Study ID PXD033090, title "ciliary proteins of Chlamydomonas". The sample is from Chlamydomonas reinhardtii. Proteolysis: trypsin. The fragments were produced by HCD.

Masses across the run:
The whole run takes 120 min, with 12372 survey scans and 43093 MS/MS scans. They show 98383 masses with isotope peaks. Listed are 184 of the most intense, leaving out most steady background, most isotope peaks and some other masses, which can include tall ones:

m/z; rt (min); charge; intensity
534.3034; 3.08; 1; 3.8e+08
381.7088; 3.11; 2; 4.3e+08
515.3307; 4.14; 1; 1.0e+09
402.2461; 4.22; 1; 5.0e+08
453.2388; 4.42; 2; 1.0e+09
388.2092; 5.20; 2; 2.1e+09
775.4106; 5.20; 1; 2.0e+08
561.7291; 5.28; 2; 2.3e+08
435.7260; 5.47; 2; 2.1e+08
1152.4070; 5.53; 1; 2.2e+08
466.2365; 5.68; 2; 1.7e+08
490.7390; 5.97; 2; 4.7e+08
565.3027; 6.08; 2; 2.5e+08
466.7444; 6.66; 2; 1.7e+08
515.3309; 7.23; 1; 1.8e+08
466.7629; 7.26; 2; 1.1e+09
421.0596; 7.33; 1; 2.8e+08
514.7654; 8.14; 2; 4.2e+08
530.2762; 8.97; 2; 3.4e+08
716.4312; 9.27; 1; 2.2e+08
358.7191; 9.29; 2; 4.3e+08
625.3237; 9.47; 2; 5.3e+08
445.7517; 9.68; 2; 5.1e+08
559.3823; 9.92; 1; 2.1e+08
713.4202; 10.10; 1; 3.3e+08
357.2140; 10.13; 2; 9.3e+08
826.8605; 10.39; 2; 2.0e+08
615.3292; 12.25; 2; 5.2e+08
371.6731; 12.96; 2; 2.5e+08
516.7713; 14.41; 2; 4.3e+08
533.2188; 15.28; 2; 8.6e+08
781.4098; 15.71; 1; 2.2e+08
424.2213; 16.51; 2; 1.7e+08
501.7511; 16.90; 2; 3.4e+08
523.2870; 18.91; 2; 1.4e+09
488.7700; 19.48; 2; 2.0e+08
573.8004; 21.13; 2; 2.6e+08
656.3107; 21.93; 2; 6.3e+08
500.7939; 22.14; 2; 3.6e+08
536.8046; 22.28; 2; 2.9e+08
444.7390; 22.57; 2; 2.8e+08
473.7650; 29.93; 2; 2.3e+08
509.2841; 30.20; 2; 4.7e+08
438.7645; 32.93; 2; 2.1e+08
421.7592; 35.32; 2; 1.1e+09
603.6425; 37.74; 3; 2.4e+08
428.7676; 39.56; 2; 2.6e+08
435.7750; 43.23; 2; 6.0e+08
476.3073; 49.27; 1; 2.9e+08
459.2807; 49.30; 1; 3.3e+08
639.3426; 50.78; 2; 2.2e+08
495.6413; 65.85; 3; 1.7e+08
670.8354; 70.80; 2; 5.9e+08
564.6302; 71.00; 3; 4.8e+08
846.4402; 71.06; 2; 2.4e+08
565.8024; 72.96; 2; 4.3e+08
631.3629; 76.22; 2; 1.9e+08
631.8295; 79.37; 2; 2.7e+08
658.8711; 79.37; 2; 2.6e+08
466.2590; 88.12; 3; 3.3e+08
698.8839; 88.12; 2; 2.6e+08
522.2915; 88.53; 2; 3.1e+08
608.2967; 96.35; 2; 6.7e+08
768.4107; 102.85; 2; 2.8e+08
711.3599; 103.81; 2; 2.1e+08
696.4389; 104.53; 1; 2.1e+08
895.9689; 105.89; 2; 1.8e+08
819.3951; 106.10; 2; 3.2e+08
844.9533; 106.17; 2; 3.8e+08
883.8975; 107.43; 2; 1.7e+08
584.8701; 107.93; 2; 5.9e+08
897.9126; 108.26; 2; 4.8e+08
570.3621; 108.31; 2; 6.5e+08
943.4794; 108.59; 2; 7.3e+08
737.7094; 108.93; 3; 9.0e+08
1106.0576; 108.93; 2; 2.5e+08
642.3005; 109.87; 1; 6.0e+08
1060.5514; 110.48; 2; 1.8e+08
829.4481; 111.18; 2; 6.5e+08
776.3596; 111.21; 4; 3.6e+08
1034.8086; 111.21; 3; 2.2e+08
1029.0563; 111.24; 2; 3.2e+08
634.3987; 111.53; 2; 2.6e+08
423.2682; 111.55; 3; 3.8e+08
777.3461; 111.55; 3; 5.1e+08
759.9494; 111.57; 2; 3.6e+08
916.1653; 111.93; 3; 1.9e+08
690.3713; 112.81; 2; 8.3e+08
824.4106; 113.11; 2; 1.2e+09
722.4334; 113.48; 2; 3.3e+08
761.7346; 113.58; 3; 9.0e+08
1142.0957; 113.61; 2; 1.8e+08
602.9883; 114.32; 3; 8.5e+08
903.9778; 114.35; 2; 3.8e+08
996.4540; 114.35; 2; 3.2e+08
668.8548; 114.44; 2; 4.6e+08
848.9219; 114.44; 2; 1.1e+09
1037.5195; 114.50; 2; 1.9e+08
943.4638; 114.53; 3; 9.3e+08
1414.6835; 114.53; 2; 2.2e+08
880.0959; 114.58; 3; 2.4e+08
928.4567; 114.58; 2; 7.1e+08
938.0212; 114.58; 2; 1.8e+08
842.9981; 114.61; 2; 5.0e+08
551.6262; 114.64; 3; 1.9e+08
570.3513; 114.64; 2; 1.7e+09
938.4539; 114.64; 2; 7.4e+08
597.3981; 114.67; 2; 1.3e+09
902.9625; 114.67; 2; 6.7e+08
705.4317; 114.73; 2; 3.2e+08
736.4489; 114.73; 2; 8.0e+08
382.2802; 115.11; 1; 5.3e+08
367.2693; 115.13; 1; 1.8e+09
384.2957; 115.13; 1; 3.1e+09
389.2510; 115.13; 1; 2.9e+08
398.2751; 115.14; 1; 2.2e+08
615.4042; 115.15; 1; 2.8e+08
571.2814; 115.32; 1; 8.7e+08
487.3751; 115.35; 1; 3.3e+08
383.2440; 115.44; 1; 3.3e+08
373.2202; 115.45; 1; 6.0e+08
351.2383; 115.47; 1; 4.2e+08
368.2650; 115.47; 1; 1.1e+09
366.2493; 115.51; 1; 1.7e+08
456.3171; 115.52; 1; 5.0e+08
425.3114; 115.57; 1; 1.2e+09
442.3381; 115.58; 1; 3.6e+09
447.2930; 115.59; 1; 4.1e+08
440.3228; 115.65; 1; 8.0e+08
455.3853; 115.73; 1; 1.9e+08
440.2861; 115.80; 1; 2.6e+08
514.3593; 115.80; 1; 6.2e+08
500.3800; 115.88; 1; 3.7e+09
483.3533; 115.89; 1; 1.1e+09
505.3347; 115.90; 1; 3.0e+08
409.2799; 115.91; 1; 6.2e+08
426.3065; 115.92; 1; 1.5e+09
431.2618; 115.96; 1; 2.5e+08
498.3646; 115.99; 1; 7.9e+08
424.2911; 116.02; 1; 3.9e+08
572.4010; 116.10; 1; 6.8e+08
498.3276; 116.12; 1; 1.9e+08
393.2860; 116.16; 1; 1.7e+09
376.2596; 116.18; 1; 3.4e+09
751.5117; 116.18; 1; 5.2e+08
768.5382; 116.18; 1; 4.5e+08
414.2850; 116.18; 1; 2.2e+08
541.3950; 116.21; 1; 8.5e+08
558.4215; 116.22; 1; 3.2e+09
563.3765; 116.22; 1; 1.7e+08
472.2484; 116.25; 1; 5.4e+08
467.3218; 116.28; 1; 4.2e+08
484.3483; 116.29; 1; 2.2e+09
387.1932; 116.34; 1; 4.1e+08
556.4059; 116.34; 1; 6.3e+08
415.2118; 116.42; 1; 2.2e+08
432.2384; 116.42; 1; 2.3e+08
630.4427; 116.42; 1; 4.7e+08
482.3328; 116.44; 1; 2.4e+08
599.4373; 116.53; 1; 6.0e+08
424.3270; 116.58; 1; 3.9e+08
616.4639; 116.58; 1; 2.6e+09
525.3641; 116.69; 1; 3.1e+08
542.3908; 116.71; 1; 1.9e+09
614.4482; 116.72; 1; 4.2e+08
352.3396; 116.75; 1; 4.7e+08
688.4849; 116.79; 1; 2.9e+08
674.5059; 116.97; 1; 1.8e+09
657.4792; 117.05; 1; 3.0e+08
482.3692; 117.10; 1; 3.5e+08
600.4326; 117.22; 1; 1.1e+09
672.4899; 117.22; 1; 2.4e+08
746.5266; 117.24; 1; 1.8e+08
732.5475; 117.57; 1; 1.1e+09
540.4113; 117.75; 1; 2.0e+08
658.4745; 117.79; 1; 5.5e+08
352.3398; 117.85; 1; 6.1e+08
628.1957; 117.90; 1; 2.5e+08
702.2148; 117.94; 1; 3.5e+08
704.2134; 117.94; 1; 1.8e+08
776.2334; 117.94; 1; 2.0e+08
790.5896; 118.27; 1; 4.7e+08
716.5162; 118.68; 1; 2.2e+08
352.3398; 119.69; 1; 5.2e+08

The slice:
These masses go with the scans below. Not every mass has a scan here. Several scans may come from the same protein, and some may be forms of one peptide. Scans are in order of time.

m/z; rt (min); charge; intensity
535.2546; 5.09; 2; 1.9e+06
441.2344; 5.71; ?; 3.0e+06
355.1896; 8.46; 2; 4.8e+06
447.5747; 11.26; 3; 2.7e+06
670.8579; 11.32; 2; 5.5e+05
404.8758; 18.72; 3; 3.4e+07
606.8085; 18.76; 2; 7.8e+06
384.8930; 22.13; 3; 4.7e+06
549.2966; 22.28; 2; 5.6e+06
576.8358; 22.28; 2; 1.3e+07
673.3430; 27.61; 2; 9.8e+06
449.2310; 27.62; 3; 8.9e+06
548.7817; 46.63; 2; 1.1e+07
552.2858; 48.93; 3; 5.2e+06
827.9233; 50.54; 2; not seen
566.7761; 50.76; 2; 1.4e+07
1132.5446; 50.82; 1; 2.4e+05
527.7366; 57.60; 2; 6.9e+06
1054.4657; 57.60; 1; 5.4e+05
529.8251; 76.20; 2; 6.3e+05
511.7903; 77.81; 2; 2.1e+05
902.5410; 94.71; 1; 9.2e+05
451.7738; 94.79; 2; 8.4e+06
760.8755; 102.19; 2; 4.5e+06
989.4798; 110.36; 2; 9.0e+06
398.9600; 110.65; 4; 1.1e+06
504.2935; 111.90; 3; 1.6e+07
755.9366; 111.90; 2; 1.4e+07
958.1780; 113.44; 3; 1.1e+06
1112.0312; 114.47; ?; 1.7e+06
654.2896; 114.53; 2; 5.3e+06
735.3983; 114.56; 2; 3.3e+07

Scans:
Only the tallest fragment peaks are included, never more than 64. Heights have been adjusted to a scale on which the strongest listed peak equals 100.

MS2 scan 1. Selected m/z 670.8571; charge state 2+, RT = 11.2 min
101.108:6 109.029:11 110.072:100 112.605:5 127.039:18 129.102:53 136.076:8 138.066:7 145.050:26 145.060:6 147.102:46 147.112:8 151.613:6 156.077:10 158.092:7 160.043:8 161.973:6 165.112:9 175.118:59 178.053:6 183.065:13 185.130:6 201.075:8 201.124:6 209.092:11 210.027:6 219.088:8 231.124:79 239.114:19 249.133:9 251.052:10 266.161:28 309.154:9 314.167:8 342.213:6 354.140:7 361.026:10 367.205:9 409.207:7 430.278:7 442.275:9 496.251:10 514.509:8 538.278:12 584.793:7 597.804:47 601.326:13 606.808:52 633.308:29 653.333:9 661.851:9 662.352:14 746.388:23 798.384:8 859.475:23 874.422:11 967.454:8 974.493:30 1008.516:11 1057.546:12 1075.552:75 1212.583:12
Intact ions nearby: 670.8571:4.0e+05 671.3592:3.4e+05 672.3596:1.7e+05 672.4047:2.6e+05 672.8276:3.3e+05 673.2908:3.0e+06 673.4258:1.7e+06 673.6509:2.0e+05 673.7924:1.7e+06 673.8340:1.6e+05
First choice: KHTDLLHSYAR
Confidence in the match: 0.99
Also possible: none
Ions assigned:
101.108  a1
110.072  immonium H
136.076  immonium Y
158.092  y1-NH3
175.118  y1
239.114  int(HT)
249.133  b2-NH3
266.161  b2
354.140  int(HTD)
367.205  b3
496.251  y4
538.278  y9++
597.804  y10-H2O++
606.808  y10++
633.308  y5
661.851  p-H2O++
662.352  p-H2O++ 13C
746.388  y6
859.475  y7
974.493  y8
1057.546  y9-H2O
1075.552  y9

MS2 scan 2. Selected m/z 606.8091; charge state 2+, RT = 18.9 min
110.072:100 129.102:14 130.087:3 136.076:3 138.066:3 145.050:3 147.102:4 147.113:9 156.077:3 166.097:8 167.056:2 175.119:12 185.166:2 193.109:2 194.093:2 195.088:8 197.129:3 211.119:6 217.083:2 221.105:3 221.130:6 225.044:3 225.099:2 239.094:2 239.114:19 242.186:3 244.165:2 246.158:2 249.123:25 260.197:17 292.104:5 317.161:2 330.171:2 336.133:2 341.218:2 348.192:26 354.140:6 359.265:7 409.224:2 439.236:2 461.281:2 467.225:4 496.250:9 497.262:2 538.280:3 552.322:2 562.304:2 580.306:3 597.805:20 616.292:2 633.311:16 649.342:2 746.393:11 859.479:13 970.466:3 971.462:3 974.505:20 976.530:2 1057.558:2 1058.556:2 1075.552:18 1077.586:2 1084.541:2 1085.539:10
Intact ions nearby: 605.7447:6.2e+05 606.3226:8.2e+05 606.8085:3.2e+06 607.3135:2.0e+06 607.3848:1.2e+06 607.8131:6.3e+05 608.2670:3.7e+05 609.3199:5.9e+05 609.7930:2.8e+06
Against scan 1, this peptide measures about 128.10 Da lighter. The peaks in common include that scan's y1, y4, y5, y6, y7, y8, y9 and y9++. Moved by the same mass: that scan's b3 to 239.114 (b2 here).
First choice: HTDLLHSYAR
Confidence in the match: 0.99
Also possible: none
Ions assigned:
110.072  immonium H
136.076  immonium Y
175.119  y1
211.119  a2
217.083  int(TD)
221.105  b2-H2O
225.099  int(HS)
239.114  b2
246.158  y2
317.161  y5++
336.133  b3-H2O
354.140  b3
409.224  y3
467.225  b4
496.250  y4
538.280  y9++
562.304  b5-H2O
580.306  b5
597.805  p-H2O++
633.311  y5
746.393  y6
859.479  y7
974.505  y8
1075.552  y9

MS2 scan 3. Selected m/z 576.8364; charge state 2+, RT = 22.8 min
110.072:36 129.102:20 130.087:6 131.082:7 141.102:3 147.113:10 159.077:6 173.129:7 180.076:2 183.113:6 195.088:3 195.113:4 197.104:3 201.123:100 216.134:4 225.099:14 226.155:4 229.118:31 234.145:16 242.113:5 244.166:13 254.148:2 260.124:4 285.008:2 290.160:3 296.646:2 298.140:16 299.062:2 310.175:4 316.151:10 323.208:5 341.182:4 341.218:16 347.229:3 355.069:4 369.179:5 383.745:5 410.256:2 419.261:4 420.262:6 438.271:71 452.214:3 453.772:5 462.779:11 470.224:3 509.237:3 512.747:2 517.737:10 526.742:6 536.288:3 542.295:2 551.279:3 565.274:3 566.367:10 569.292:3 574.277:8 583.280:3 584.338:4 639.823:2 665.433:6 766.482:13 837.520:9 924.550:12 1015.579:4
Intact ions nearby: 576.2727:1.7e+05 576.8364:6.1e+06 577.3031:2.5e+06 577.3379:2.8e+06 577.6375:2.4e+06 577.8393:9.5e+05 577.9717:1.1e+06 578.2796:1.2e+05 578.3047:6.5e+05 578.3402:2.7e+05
First choice: DLSATVKPPPK
Confidence in the match: 0.99
Also possible: none
Ions assigned:
129.102  y1-H2O
130.087  y1-NH3
131.082  int(SA-CO)
147.113  y1
159.077  int(SA)
195.113  int(PP)
201.123  a2
226.155  y2-H2O
229.118  b2
242.113  int(SAT-H2O)
244.166  y2
260.124  int(SAT)
298.140  b3-H2O
316.151  b3
323.208  y3-H2O
341.218  y3
369.179  b4-H2O
383.745  y7++
410.256  y8-H2O++
419.261  y8++
420.262  y4-H2O
438.271  y4
453.772  y9-H2O++
462.779  y9++
470.224  b5-H2O
566.367  y5
569.292  b6-H2O
665.433  y6
766.482  y7
837.520  y8
924.550  y9

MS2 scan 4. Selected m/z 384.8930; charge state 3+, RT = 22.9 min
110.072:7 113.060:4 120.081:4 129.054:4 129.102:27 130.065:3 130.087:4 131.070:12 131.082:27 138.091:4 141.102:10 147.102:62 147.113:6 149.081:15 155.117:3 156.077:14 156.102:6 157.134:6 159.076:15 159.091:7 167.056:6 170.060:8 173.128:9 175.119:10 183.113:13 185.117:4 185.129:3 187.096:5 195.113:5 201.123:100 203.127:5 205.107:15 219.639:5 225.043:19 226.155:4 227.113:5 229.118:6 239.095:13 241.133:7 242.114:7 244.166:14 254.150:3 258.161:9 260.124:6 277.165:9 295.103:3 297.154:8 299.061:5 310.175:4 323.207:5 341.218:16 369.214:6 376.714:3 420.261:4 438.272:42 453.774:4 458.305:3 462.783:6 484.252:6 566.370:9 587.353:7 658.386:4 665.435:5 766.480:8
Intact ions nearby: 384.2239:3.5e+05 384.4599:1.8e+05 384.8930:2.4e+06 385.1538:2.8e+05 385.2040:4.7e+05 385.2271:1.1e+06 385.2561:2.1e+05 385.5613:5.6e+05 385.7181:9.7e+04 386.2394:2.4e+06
The same neutral mass as scan 3, in a different charge state and at about the same time. The peaks in common include that scan's y1, y2, y3, y4, y5, y6, y7 and y9++.
First choice: DLSATVKPPPK
Confidence in the match: 0.99
Also possible: none
Ions assigned:
129.102  y1-H2O
130.087  y1-NH3
147.113  y1
201.123  a2
219.639  y4++
226.155  y2-H2O
229.118  b2
242.114  int(SAT-H2O)
244.166  y2
260.124  int(SAT)
323.207  y3-H2O
341.218  y3
420.261  y4-H2O
438.272  y4
453.774  y9-H2O++
462.783  y9++
566.370  y5
665.435  y6
766.480  y7

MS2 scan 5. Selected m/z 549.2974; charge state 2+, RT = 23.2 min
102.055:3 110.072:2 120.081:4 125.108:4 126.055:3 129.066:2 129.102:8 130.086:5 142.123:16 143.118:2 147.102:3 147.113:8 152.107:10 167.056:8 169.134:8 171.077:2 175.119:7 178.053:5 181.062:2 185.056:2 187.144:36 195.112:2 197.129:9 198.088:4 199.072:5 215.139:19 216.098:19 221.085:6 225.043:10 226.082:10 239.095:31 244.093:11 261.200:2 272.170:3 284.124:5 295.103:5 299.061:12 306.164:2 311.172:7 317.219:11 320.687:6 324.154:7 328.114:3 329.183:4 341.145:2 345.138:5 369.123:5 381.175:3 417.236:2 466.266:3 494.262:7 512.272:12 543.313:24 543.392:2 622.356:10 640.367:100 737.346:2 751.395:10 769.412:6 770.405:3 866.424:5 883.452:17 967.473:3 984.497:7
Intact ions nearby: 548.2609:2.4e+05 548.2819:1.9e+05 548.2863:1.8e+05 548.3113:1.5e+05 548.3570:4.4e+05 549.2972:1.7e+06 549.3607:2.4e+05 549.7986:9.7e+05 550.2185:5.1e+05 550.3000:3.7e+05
First choice: LTNEPPEGLK
Confidence in the match: 0.99
Also possible: none
Ions assigned:
102.055  immonium E
129.102  y1-H2O
130.086  y1-NH3
147.113  y1
187.144  a2
195.112  int(PP)
197.129  b2-H2O
198.088  int(TN-H2O)
215.139  b2
216.098  int(TN)
226.082  int(NE-H2O)
244.093  int(NE)
284.124  int(PEG)
311.172  b3-H2O
317.219  y3
320.687  y6++
324.154  int(EPP)
329.183  b3
341.145  int(NEP)
345.138  int(TNE)
381.175  int(PPEG)
494.262  int(PPEGL)
543.313  y5
622.356  y6-H2O
640.367  y6
751.395  y7-H2O
769.412  y7
866.424  y8-NH3
883.452  y8
967.473  y9-NH3
984.497  y9

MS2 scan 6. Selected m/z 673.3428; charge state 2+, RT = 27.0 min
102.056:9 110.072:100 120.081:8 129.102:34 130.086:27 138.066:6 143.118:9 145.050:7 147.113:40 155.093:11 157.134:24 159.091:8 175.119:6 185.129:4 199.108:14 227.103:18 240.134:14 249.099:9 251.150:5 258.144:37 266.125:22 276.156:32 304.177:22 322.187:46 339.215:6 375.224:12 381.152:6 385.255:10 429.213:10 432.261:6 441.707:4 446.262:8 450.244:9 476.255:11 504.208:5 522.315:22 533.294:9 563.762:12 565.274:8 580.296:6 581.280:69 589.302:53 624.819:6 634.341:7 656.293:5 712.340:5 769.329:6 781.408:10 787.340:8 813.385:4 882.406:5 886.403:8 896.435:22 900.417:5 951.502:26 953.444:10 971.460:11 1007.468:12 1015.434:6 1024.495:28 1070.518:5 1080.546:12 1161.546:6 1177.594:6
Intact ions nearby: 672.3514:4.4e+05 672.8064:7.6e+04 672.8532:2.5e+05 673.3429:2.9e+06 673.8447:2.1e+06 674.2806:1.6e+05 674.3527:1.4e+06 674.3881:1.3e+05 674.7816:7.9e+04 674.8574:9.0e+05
First choice: AIHQDFTSAVEK
Confidence in the match: 0.99
Also possible: none
Ions assigned:
102.056  immonium E
110.072  immonium H
120.081  immonium F
129.102  y1-H2O
130.086  y1-NH3
147.113  y1
157.134  a2
185.129  b2
251.150  int(IH)
258.144  y2-H2O
266.125  int(HQ)
276.156  y2
304.177  b3-H2O
322.187  b3
375.224  y3
381.152  int(HQD)
441.707  b8-H2O++
446.262  y4
450.244  b4
533.294  y5
565.274  b5
581.280  y10++
634.341  y6
712.340  b6
781.408  y7
813.385  b7
882.406  b8-H2O
896.435  y8
900.417  b8
953.444  b9-H2O
971.460  b9
1007.468  y9-NH3
1024.495  y9
1070.518  b10
1161.546  y10

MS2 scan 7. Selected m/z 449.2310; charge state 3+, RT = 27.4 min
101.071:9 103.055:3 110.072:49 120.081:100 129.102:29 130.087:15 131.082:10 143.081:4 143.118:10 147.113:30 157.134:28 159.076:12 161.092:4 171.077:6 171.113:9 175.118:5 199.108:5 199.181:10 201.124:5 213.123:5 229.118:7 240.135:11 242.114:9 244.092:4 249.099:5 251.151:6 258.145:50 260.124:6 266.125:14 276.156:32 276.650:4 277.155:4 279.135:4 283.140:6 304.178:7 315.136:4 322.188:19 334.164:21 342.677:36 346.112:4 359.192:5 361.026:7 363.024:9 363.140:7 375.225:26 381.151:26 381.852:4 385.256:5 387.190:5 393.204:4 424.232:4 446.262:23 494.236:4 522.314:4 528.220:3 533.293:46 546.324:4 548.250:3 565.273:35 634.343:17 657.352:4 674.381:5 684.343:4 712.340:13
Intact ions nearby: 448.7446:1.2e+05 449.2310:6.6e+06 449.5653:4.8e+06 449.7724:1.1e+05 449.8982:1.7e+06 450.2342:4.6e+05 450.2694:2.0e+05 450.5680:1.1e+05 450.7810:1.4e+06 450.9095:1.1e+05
Same neutral mass as scan 6, at another charge and at about the same time. The peaks in common include scan 6's b5, b6, y1, y2, y3, y4, y5 and y6.
First choice: AIHQDFTSAVEK
Confidence in the match: 0.99
Also possible: none
Ions assigned:
101.071  immonium Q
110.072  immonium H
120.081  immonium F
129.102  y1-H2O
130.087  y1-NH3
131.082  int(SA-CO)
143.118  int(AV-CO)
147.113  y1
157.134  a2
159.076  int(SA)
171.113  int(AV)
201.124  int(VE-CO)
229.118  int(VE)
242.114  int(TSA-H2O)
244.092  int(QD)
251.151  int(IH)
258.145  y2-H2O
260.124  int(TSA)
266.125  int(HQ)
276.156  y2
283.140  b5++
304.178  b3-H2O
322.188  b3
359.192  int(TSAV)
375.225  y3
381.151  int(HQD)
387.190  int(SAVE)
446.262  y4
494.236  int(IHQD)
528.220  int(HQDF)
533.293  y5
548.250  b5-NH3
565.273  b5
634.343  y6
684.343  a6
712.340  b6

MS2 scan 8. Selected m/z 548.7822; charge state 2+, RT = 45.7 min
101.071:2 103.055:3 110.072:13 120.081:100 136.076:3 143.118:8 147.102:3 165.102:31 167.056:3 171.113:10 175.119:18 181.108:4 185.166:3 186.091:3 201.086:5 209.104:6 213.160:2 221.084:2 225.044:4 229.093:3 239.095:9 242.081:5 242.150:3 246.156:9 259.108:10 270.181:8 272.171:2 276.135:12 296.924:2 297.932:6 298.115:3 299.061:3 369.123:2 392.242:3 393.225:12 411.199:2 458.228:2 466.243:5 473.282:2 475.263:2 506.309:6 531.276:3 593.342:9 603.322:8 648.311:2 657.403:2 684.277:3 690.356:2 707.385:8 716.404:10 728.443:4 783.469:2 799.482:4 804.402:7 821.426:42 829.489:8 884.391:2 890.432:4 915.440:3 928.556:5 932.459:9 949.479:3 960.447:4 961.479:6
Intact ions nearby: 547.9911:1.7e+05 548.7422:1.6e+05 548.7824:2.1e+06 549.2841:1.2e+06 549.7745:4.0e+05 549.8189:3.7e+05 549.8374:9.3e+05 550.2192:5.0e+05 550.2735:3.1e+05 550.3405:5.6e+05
First choice: FQNNSLFAR
Confidence in the match: 0.99
Also possible: none
Ions assigned:
101.071  immonium Q
120.081  immonium F
175.119  y1
229.093  int(NN)
246.156  y2
259.108  b2-NH3
276.135  b2
393.225  y3
466.243  y8-H2O++
506.309  y4
593.342  y5
690.356  y6-NH3
707.385  y6
804.402  y7-NH3
821.426  y7
932.459  y8-NH3
949.479  y8

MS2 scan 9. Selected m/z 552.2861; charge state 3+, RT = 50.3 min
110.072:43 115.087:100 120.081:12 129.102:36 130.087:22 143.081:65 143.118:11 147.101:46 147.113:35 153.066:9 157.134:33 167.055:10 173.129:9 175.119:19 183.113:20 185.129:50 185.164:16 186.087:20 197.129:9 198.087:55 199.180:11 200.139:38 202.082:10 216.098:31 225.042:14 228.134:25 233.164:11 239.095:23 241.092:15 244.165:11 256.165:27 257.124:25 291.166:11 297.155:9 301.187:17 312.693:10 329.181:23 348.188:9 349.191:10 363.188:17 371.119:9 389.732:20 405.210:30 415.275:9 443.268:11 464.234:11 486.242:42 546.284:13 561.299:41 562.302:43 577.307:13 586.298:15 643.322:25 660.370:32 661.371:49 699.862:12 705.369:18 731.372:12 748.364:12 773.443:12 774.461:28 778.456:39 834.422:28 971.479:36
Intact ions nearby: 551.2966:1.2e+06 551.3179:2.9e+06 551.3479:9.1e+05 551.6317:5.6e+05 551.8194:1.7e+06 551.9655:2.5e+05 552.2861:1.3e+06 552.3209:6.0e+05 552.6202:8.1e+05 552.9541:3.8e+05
First choice: AANLNSIHEQLTSEK
Confidence in the match: 0.99
Also possible: none
Ions assigned:
110.072  immonium H
115.087  a2
129.102  y1-H2O
130.087  y1-NH3
143.081  b2
147.113  y1
257.124  b3
363.188  y3
464.234  y4
486.242  y8++
546.284  p-H2O+++
586.298  y10++
643.322  y11++
699.862  y12++
705.369  y6
748.364  y13-NH3++
834.422  y7
971.479  y8
Likely co-fragmented peptide: GSALLVGVGGSGK, charge 2, m/z 551.32; its peaks: b3 216.098, y3 291.166, b4 329.181, y4 348.188, y5 405.210, y7 561.299, y8 660.370

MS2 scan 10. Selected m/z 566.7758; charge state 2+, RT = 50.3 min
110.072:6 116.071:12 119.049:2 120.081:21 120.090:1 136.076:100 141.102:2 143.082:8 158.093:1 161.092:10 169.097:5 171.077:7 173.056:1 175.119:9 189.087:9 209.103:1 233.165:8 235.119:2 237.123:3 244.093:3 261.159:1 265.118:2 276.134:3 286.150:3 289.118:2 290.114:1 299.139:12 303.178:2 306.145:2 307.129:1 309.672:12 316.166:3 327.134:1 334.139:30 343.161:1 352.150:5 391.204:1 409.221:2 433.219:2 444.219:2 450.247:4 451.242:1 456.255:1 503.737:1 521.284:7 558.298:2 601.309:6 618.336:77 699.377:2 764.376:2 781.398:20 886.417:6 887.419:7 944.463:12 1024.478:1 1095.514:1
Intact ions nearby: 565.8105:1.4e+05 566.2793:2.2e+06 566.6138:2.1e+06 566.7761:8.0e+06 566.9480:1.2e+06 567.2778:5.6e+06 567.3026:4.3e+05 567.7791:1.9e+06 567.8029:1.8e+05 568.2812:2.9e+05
First choice: STYYPAFQR
Confidence in the match: 0.99
Also possible: none
Ions assigned:
120.081  immonium F
136.076  immonium Y
141.102  int(PA-CO)
158.093  y1-NH3
161.092  a2
169.097  int(PA)
171.077  b2-H2O
175.119  y1
189.087  b2
237.123  int(TY-CO)
265.118  int(TY)
276.134  int(FQ)
286.150  y2-NH3
299.139  int(YY-CO)
303.178  y2
309.672  y5++
316.166  int(PAF)
327.134  int(YY)
334.139  b3-H2O
352.150  b3
391.204  y6++
433.219  y3-NH3
450.247  y3
521.284  y4
601.309  y5-NH3
618.336  y5
764.376  y6-NH3
781.398  y6
944.463  y7

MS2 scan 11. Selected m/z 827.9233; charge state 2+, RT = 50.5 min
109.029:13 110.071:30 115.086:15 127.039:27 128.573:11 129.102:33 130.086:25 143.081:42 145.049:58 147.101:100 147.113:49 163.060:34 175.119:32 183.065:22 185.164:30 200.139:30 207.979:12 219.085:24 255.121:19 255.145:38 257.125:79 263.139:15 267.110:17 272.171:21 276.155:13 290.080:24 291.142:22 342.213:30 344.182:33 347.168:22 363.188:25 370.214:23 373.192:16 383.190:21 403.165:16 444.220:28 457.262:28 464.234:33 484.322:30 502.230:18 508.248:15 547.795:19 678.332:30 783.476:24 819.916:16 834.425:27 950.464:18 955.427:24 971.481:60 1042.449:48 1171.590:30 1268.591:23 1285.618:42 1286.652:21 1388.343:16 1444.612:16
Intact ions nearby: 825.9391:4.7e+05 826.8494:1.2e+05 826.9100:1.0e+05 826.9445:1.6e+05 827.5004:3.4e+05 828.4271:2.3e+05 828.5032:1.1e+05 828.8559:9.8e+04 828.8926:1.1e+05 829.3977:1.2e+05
The same neutral mass as scan 9, at another charge and at about the same time. Shared peaks include scan 9's b2, b3, y1, y3, y4, y7 and y8.
First choice: AANLNSIHEQLTSEK
Confidence in the match: 0.99
Also possible: none
Ions assigned:
110.071  immonium H
115.086  a2
129.102  y1-H2O
130.086  y1-NH3
143.081  b2
147.113  y1
257.125  b3
276.155  y2
342.213  a4
363.188  y3
370.214  b4
464.234  y4
508.248  int(IHEQ)
834.425  y7
950.464  b9
971.481  y8
1171.590  y10
1268.591  y11-NH3
1285.618  y11

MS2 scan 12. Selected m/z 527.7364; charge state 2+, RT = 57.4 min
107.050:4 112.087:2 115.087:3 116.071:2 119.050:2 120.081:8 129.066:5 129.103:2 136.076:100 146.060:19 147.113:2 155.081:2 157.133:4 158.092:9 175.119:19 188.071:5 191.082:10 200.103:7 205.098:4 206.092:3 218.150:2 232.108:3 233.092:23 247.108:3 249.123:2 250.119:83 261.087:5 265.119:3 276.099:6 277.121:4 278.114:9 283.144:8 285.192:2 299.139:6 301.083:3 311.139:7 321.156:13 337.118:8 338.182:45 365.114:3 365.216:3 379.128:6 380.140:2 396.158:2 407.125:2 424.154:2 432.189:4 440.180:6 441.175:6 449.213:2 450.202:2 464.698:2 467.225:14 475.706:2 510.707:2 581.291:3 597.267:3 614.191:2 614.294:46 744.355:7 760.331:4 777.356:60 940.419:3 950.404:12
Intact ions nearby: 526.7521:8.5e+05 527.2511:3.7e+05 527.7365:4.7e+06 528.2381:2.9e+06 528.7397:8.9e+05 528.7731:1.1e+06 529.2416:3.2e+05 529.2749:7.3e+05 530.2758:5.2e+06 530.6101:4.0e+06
First choice: NYYFEYR
Confidence in the match: 0.99
Also possible: none
Ions assigned:
112.087  immonium R-NH3
120.081  immonium F
136.076  immonium Y
158.092  y1-NH3
175.119  y1
249.123  int(FE-CO)
250.119  a2
261.087  b2-NH3
277.121  int(FE)
278.114  b2
283.144  int(YF-CO)
299.139  y4-NH3++
311.139  int(YF)
321.156  y2-NH3
338.182  y2
424.154  b3-NH3
440.180  int(YFE)
441.175  b3
449.213  y3-H2O
450.202  y3-NH3
467.225  y3
597.267  y4-NH3
614.294  y4
760.331  y5-NH3
777.356  y5
940.419  y6

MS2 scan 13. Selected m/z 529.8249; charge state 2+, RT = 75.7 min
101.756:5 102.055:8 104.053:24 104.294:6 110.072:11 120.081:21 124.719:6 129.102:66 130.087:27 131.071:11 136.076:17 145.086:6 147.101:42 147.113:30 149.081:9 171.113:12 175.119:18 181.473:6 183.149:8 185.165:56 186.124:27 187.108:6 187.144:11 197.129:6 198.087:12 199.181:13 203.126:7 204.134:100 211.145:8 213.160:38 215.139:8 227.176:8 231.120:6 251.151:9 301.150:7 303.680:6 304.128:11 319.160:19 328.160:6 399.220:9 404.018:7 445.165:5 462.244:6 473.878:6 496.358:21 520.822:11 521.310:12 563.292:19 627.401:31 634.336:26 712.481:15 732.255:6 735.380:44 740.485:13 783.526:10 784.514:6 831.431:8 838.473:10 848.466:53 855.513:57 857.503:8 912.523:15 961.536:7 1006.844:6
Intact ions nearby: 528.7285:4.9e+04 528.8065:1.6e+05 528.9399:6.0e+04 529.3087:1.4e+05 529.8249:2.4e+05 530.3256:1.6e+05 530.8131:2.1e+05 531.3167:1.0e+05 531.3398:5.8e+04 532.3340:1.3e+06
First choice: RLLIMLDGK
Confidence in the match: 0.99
Also possible: none
Ions assigned:
104.053  immonium M
129.102  y1-H2O
130.087  y1-NH3
147.113  y1
186.124  y2-H2O
187.108  y2-NH3
204.134  y2
301.150  y3-H2O
319.160  y3
496.358  b4
520.822  p-H2O++
521.310  p-NH3++
627.401  b5
740.485  b6
855.513  b7

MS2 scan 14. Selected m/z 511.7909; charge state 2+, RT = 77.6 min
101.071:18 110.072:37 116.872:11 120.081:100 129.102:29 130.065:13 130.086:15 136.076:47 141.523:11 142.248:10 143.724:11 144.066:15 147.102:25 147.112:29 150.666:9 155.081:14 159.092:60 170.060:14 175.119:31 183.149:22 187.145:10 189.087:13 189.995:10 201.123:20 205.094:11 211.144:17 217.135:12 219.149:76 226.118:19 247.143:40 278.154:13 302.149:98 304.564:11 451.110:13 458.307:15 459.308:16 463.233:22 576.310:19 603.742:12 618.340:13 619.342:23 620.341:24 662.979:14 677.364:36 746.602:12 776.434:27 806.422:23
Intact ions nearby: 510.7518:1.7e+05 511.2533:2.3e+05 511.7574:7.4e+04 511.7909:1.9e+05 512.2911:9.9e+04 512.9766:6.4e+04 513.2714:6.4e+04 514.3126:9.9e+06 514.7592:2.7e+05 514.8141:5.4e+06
First choice: VFVTIGQMK
Confidence in the match: 0.99
Also possible: none
Ions assigned:
101.071  immonium Q
120.081  immonium F
129.102  y1-H2O
130.086  y1-NH3
147.112  y1
219.149  a2
247.143  b2
278.154  y2
463.233  y4
576.310  y5
677.364  y6
776.434  y7

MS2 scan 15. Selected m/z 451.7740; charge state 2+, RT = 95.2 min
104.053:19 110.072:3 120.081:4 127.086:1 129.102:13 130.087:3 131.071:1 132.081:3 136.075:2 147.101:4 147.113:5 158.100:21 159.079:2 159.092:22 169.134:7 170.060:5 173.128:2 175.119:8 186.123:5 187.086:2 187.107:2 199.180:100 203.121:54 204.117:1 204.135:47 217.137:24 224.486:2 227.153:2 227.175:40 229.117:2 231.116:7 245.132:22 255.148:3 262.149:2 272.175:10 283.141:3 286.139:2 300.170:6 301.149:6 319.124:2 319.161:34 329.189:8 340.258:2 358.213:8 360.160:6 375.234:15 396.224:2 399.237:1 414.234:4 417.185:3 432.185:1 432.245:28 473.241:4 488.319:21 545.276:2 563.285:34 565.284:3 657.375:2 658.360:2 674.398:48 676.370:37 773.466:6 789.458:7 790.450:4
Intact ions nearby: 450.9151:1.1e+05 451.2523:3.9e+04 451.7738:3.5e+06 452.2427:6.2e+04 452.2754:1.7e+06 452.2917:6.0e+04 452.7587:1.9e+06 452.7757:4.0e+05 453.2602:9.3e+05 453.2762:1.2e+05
Relative to scan 13, this peptide measures about 156.10 Da lighter. Recurring here: that scan's y1, y2 and y3. Moved by the same mass: that scan's b4 to 340.258 (b3 here).
First choice: LLIMLDGK
Confidence in the match: 0.99
Also possible: none
Ions assigned:
104.053  immonium M
129.102  y1-H2O
130.087  y1-NH3
147.113  y1
186.123  y2-H2O
187.107  y2-NH3
199.180  a2
204.135  y2
217.137  int(IM-CO)
227.175  b2
229.117  int(LD)
245.132  int(IM)
286.139  int(LDG)
301.149  y3-H2O
319.161  y3
340.258  b3
358.213  int(LIM)
360.160  int(MLD)
414.234  y4-H2O
432.245  y4
473.241  int(IMLD)
545.276  y5-H2O
563.285  y5
658.360  y6-H2O
676.370  y6
789.458  y7
Likely co-fragmented peptide: MVWIISR, charge 2, m/z 452.76; its peaks: y1 175.119, b2 231.116, y2 262.149, y3 375.234, y4 488.319, y5 674.398, y6 773.466

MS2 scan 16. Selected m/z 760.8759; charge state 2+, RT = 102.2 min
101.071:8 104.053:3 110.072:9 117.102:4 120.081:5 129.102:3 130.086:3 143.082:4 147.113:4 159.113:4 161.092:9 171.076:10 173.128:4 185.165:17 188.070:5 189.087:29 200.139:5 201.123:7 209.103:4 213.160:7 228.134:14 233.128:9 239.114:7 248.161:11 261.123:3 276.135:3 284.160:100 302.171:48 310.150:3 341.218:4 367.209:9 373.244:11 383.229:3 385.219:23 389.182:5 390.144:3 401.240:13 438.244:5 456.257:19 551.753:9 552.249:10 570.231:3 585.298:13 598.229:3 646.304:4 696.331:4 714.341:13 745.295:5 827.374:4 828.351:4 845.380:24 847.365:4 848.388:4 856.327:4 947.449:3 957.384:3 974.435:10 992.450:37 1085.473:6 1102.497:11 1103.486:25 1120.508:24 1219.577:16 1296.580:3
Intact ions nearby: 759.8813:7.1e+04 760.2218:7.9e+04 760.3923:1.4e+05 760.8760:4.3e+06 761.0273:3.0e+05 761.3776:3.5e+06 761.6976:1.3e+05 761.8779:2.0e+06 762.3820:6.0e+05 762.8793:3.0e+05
First choice: TSLVQFMEEAHTK
Confidence in the match: 0.99
Also possible: none
Ions assigned:
101.071  immonium Q
104.053  immonium M
110.072  immonium H
120.081  immonium F
129.102  y1-H2O
130.086  y1-NH3
147.113  y1
161.092  a2
171.076  b2-H2O
173.128  int(SL-CO)
185.165  int(LV-CO)
189.087  b2
200.139  int(VQ-CO)
201.123  int(SL)
209.103  int(AH)
213.160  int(LV)
228.134  int(VQ)
239.114  int(HT)
248.161  y2
276.135  int(QF)
284.160  b3-H2O
302.171  b3
310.150  int(AHT)
341.218  int(LVQ)
367.209  y3-H2O
373.244  a4
383.229  b4-H2O
385.219  y3
401.240  b4
438.244  y4-H2O
456.257  y4
551.753  y9-H2O++
552.249  y9-NH3++
585.298  y5
696.331  y6-H2O
714.341  y6
827.374  y7-H2O
828.351  y7-NH3
845.380  y7
974.435  y8-H2O
992.450  y8
1102.497  y9-H2O
1103.486  y9-NH3
1120.508  y9
1219.577  y10

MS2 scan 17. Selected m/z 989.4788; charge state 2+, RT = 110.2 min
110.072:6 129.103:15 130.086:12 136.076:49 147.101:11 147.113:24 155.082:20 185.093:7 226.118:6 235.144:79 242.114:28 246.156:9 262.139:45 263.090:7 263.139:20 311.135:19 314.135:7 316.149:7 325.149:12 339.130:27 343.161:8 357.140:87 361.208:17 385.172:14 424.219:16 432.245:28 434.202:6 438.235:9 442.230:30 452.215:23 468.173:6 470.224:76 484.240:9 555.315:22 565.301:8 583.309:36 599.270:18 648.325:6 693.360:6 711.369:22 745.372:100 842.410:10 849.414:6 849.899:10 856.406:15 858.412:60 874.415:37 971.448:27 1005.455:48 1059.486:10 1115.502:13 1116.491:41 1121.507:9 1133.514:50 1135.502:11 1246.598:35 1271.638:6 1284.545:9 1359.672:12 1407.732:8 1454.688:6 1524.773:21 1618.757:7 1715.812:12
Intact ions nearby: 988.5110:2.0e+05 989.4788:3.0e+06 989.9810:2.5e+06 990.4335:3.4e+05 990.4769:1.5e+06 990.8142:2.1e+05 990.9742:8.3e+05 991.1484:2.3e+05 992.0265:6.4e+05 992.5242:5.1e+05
First choice: YVPGSDLIQMEPSEAVDK
Confidence in the match: 0.99
Also possible: none
Ions assigned:
129.103  y1-H2O
130.086  y1-NH3
136.076  immonium Y
147.113  y1
155.082  int(PG)
185.093  int(PS)
235.144  a2
242.114  int(PGS)
262.139  y2
263.139  b2
314.135  int(EPS)
316.149  int(SDL)
357.140  int(PGSD)
361.208  y3
385.172  int(PSEA)
432.245  y4
470.224  int(PGSDL)
484.240  int(PSEAV)
583.309  int(PGSDLI)
599.270  int(PSEAVD)
648.325  y6
745.372  y7
849.414  y16-H2O++
849.899  y16-NH3++
856.406  y8-H2O
858.412  y16++
874.415  y8
1005.455  y9
1115.502  y10-H2O
1116.491  y10-NH3
1133.514  y10
1246.598  y11
1359.672  y12
1618.757  y15
1715.812  y16

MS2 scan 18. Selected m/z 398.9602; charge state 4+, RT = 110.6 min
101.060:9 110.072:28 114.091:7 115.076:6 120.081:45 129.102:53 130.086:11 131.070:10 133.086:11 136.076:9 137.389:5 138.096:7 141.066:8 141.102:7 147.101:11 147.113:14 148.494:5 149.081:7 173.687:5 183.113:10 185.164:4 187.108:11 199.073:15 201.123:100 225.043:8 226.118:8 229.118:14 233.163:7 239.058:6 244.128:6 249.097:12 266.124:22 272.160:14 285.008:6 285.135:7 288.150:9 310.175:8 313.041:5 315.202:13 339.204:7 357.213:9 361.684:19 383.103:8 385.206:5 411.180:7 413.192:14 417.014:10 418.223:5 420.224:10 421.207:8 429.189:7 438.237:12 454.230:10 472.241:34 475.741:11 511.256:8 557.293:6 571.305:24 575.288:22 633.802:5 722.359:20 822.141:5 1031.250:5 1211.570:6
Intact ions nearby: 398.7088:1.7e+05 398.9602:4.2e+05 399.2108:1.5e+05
First choice: DLKDVADLFHQYK with an M+1 precursor
Confidence in the match: 0.99
Also possible: none
Ions assigned:
110.072  immonium H
120.081  immonium F
129.102  y1-H2O
130.086  y1-NH3
136.076  immonium Y
147.113  y1
201.123  a2
229.118  b2
244.128  int(KD)
266.124  int(HQ)
285.135  int(FH)
288.150  y4++
310.175  y2
339.204  b3-H2O
357.213  b3
361.684  y5++
413.192  int(FHQ)
418.223  y6++
420.224  y3-H2O
421.207  y3-NH3
429.189  int(HQY)
438.237  y3
454.230  b4-H2O
472.241  b4
475.741  y7++
511.256  y8++
571.305  b5
575.288  y4
722.359  y5

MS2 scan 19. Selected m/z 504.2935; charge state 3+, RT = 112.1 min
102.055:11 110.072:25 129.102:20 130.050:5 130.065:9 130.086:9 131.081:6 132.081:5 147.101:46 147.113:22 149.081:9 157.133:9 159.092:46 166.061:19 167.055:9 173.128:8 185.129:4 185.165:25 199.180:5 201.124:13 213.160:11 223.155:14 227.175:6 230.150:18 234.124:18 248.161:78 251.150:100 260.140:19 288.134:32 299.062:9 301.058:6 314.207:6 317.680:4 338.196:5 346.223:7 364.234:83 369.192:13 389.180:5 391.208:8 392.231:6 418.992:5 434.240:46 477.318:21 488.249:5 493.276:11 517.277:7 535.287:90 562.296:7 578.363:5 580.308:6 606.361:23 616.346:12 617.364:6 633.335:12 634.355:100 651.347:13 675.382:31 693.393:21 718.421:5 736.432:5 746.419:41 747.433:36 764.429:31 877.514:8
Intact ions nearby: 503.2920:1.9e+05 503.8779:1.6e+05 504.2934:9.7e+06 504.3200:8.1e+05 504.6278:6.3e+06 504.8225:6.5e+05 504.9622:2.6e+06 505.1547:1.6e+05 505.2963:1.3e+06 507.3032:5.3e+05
First choice: IHILESAIVTWTK
Confidence in the match: 0.99
Also possible: none
Ions assigned:
102.055  immonium E
110.072  immonium H
129.102  y1-H2O
130.086  y1-NH3
147.113  y1
157.133  int(AI-CO)
159.092  immonium W
173.128  int(VT-CO)
185.129  int(AI)
185.165  int(IV-CO)
199.180  int(IL-CO)
201.124  int(VT)
213.160  int(IV)
223.155  a2
227.175  int(IL)
230.150  y2-H2O
248.161  y2
251.150  b2
260.140  int(TW-CO)
288.134  int(TW)
314.207  int(IVT)
317.680  y5++
338.196  b6-H2O++
346.223  b3-H2O
364.234  b3
389.180  int(TWT)
434.240  y3
477.318  b4
488.249  int(VTWT)
493.276  int(HILE)
517.277  y4-H2O
535.287  y4
578.363  a5
606.361  b5
616.346  y5-H2O
634.355  y5
675.382  b6-H2O
693.393  b6
736.432  a7
746.419  b7-H2O
747.433  y6
764.429  b7
877.514  b8

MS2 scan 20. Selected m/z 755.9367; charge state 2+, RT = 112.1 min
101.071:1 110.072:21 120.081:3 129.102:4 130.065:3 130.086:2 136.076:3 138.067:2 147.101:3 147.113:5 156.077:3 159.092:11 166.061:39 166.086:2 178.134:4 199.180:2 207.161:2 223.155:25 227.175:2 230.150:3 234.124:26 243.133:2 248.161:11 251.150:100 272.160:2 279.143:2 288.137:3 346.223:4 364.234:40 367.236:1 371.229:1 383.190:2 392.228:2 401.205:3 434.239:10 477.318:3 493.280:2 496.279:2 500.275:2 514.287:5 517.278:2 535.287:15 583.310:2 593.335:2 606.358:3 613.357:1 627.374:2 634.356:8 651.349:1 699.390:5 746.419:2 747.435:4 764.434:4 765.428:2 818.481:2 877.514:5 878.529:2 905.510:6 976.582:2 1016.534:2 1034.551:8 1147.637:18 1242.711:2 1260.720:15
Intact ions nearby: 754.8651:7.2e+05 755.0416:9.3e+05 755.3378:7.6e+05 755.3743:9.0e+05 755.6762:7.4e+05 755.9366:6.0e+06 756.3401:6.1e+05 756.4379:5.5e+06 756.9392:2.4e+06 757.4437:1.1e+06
The same neutral mass as scan 19, at another charge and at about the same time. The peaks in common include that scan's b7, b8, y1, y2, y3, y4, y5 and y6.
First choice: IHILESAIVTWTK
Confidence in the match: 0.99
Also possible: none
Ions assigned:
110.072  immonium H
129.102  y1-H2O
130.086  y1-NH3
147.113  y1
159.092  immonium W
199.180  int(IL-CO)
223.155  a2
227.175  int(IL)
230.150  y2-H2O
243.133  int(LE)
248.161  y2
251.150  b2
272.160  int(SAI)
346.223  b3-H2O
364.234  b3
371.229  int(SAIV)
401.205  int(LESA)
434.239  y3
477.318  b4
493.280  int(HILE)
517.278  y4-H2O
535.287  y4
606.358  b5
634.356  y5
699.390  y12++
746.419  b7-H2O
747.435  y6
764.434  b7
818.481  y7
877.514  b8
905.510  y8
976.582  b9
1016.534  y9-H2O
1034.551  y9
1147.637  y10
1242.711  y11-H2O
1260.720  y11

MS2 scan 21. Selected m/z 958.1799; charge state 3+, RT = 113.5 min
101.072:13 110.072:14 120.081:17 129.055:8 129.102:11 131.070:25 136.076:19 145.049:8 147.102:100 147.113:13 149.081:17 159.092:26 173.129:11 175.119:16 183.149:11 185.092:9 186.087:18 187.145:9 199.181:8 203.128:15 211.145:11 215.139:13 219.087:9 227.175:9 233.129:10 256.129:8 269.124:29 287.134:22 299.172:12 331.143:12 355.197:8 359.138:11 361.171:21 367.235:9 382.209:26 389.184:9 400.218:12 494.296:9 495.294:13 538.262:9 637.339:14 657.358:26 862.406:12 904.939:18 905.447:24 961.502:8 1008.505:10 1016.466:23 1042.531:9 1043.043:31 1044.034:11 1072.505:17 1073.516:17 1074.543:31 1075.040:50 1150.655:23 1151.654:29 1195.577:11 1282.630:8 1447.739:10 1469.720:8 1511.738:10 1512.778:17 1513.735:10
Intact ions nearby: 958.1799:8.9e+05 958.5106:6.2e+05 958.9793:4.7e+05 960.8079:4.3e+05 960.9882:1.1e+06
First choice: GQTLLPLPPQNTVPTLQPEQSM(ox)HSLK with an M+2 precursor
Confidence in the match: 0.85
Also possible: none
Ions assigned:
101.072  immonium Q
110.072  immonium H
129.102  y1-H2O
147.113  y1
186.087  b2
269.124  b3-H2O
287.134  b3
382.209  b4-H2O
400.218  b4
495.294  b5-H2O
538.262  int(PPQNT)
904.939  y16-NH3++
905.447  y16-NH3++ 13C
1008.505  y9-CH4SO
1072.505  y9
1073.516  y9 13C
1074.543  y19++
1075.040  y19++ 13C
1511.738  y13

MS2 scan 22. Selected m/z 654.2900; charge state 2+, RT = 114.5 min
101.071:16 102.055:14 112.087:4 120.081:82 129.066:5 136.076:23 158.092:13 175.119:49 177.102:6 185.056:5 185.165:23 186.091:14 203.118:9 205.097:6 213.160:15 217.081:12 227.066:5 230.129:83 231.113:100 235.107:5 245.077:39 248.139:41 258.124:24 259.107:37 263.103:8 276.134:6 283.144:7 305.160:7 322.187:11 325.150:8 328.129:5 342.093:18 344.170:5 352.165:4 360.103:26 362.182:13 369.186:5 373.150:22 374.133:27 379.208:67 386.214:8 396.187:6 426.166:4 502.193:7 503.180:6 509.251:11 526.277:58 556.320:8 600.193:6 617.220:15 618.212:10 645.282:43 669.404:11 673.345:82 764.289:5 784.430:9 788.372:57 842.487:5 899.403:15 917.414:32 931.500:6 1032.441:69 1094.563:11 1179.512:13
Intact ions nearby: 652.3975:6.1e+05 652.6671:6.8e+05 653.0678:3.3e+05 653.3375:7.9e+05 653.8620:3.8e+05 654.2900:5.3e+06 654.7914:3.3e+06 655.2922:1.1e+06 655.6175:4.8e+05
First choice: QFDEDFFGFR
Confidence in the match: 0.99
Also possible: none
Ions assigned:
101.071  a1
102.055  immonium E
112.087  immonium R-NH3
120.081  immonium F
158.092  y1-NH3
175.119  y1
177.102  int(FG-CO)
205.097  int(FG)
217.081  int(DE-CO)
227.066  int(DE-H2O)
235.107  int(FD-CO)
245.077  int(DE)
248.139  a2
258.124  b2-H2O
259.107  b2-NH3
263.103  int(FD)
276.134  b2
305.160  y2-NH3
322.187  y2
342.093  int(DED-H2O)
352.165  int(FFG)
360.103  int(DED)
362.182  y3-NH3
373.150  b3-H2O
374.133  b3-NH3
379.208  y3
502.193  b4-H2O
503.180  b4-NH3
509.251  y4-NH3
526.277  y4
617.220  b5-H2O
645.282  p-H2O++
673.345  y5
764.289  b6-H2O
788.372  y6
899.403  y7-H2O
917.414  y7
1032.441  y8
1179.512  y9

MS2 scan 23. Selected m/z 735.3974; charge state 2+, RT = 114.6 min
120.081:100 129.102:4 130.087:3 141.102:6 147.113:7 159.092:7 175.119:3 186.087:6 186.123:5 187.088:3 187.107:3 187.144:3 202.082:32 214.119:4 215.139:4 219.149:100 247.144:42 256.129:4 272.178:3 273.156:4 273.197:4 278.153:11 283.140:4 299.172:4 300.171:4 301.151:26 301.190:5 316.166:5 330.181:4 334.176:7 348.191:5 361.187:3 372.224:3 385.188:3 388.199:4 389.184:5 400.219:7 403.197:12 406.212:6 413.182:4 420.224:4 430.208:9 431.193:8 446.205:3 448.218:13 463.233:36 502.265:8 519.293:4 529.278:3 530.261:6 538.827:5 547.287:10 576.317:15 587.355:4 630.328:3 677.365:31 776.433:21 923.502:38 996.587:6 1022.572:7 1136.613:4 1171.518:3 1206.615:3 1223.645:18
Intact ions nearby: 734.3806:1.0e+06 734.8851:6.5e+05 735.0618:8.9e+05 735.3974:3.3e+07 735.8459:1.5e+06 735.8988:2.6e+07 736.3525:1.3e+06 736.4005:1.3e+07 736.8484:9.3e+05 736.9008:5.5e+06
Relative to scan 14, this peptide measures about 447.21 Da heavier. The peaks in common include scan 14's y1, y2, y4, y5, y6 and y7.
First choice: FVSNVFVTIGQMK
Confidence in the match: 0.99
Also possible: none
Ions assigned:
120.081  immonium F
129.102  y1-H2O
130.087  y1-NH3
147.113  y1
186.087  int(GQ)
186.123  int(NV-CO)
187.107  int(VS)
187.144  int(TI-CO)
202.082  int(SN)
214.119  int(NV)
215.139  int(TI)
219.149  a2
247.144  b2
278.153  y2
283.140  int(VSN-H2O)
299.172  int(IGQ)
301.151  int(VSN)
316.166  b3-H2O
330.181  y6-H2O++
334.176  b3
348.191  int(FVT)
361.187  int(NVF)
388.199  y3-H2O
389.184  y3-NH3
400.219  int(VSNV)
406.212  y3
420.224  a4
430.208  b4-H2O
431.193  b4-NH3
446.205  y4-NH3
448.218  b4
463.233  y4
519.293  a5
529.278  b5-H2O
530.261  b5-NH3
547.287  b5
576.317  y5
677.365  y6
776.433  y7
923.502  y8
1022.572  y9
1136.613  y10
1206.615  y11-NH3
1223.645  y11

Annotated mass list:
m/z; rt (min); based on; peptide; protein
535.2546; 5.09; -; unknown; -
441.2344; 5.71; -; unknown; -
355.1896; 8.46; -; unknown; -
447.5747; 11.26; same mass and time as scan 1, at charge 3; KHTDLLHSYAR; ODA4
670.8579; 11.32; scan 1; KHTDLLHSYAR; ODA4
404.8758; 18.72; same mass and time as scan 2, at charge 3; HTDLLHSYAR; ODA4
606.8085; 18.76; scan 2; HTDLLHSYAR; ODA4
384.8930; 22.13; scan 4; DLSATVKPPPK; ODA4
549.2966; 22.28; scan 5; LTNEPPEGLK; a variant or close relative of ODA4
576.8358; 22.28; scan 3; DLSATVKPPPK; ODA4
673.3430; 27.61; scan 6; AIHQDFTSAVEK; ODA4
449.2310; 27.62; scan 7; AIHQDFTSAVEK; ODA4
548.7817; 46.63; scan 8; FQNNSLFAR; ODA4
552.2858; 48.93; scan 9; AANLNSIHEQLTSEK; ODA4
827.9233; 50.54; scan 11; AANLNSIHEQLTSEK; ODA4
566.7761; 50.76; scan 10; STYYPAFQR; ODA4
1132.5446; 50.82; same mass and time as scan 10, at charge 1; STYYPAFQR; ODA4
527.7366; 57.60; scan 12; NYYFEYR; ODA4
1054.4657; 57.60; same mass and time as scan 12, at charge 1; NYYFEYR; ODA4
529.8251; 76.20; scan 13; RLLIMLDGK; ODA4
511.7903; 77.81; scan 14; VFVTIGQMK; ODA4
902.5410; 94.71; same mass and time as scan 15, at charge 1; LLIMLDGK; ODA4
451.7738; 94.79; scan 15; LLIMLDGK; ODA4
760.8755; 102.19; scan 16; TSLVQFMEEAHTK; ODA4
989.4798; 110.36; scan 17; YVPGSDLIQMEPSEAVDK; ODA4
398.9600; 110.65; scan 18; DLKDVADLFHQYK with an M+1 precursor; ODA4
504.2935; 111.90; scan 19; IHILESAIVTWTK; ODA4
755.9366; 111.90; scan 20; IHILESAIVTWTK; ODA4
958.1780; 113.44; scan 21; GQTLLPLPPQNTVPTLQPEQSM(ox)HSLK with an M+2 precursor; ODA4
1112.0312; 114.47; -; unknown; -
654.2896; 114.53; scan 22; QFDEDFFGFR; ODA4
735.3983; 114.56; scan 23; FVSNVFVTIGQMK; ODA4

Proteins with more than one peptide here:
- Scans 1, 2, 3, 4, 5, 6, 7, 8, 9, 10, 11, 12, 13, 14, 15, 16, 17, 18, 19, 20, 21, 22 and 23: 19 peptides of Dynein beta chain, flagellar outer arm (ODA4, Q39565) or of its close relatives.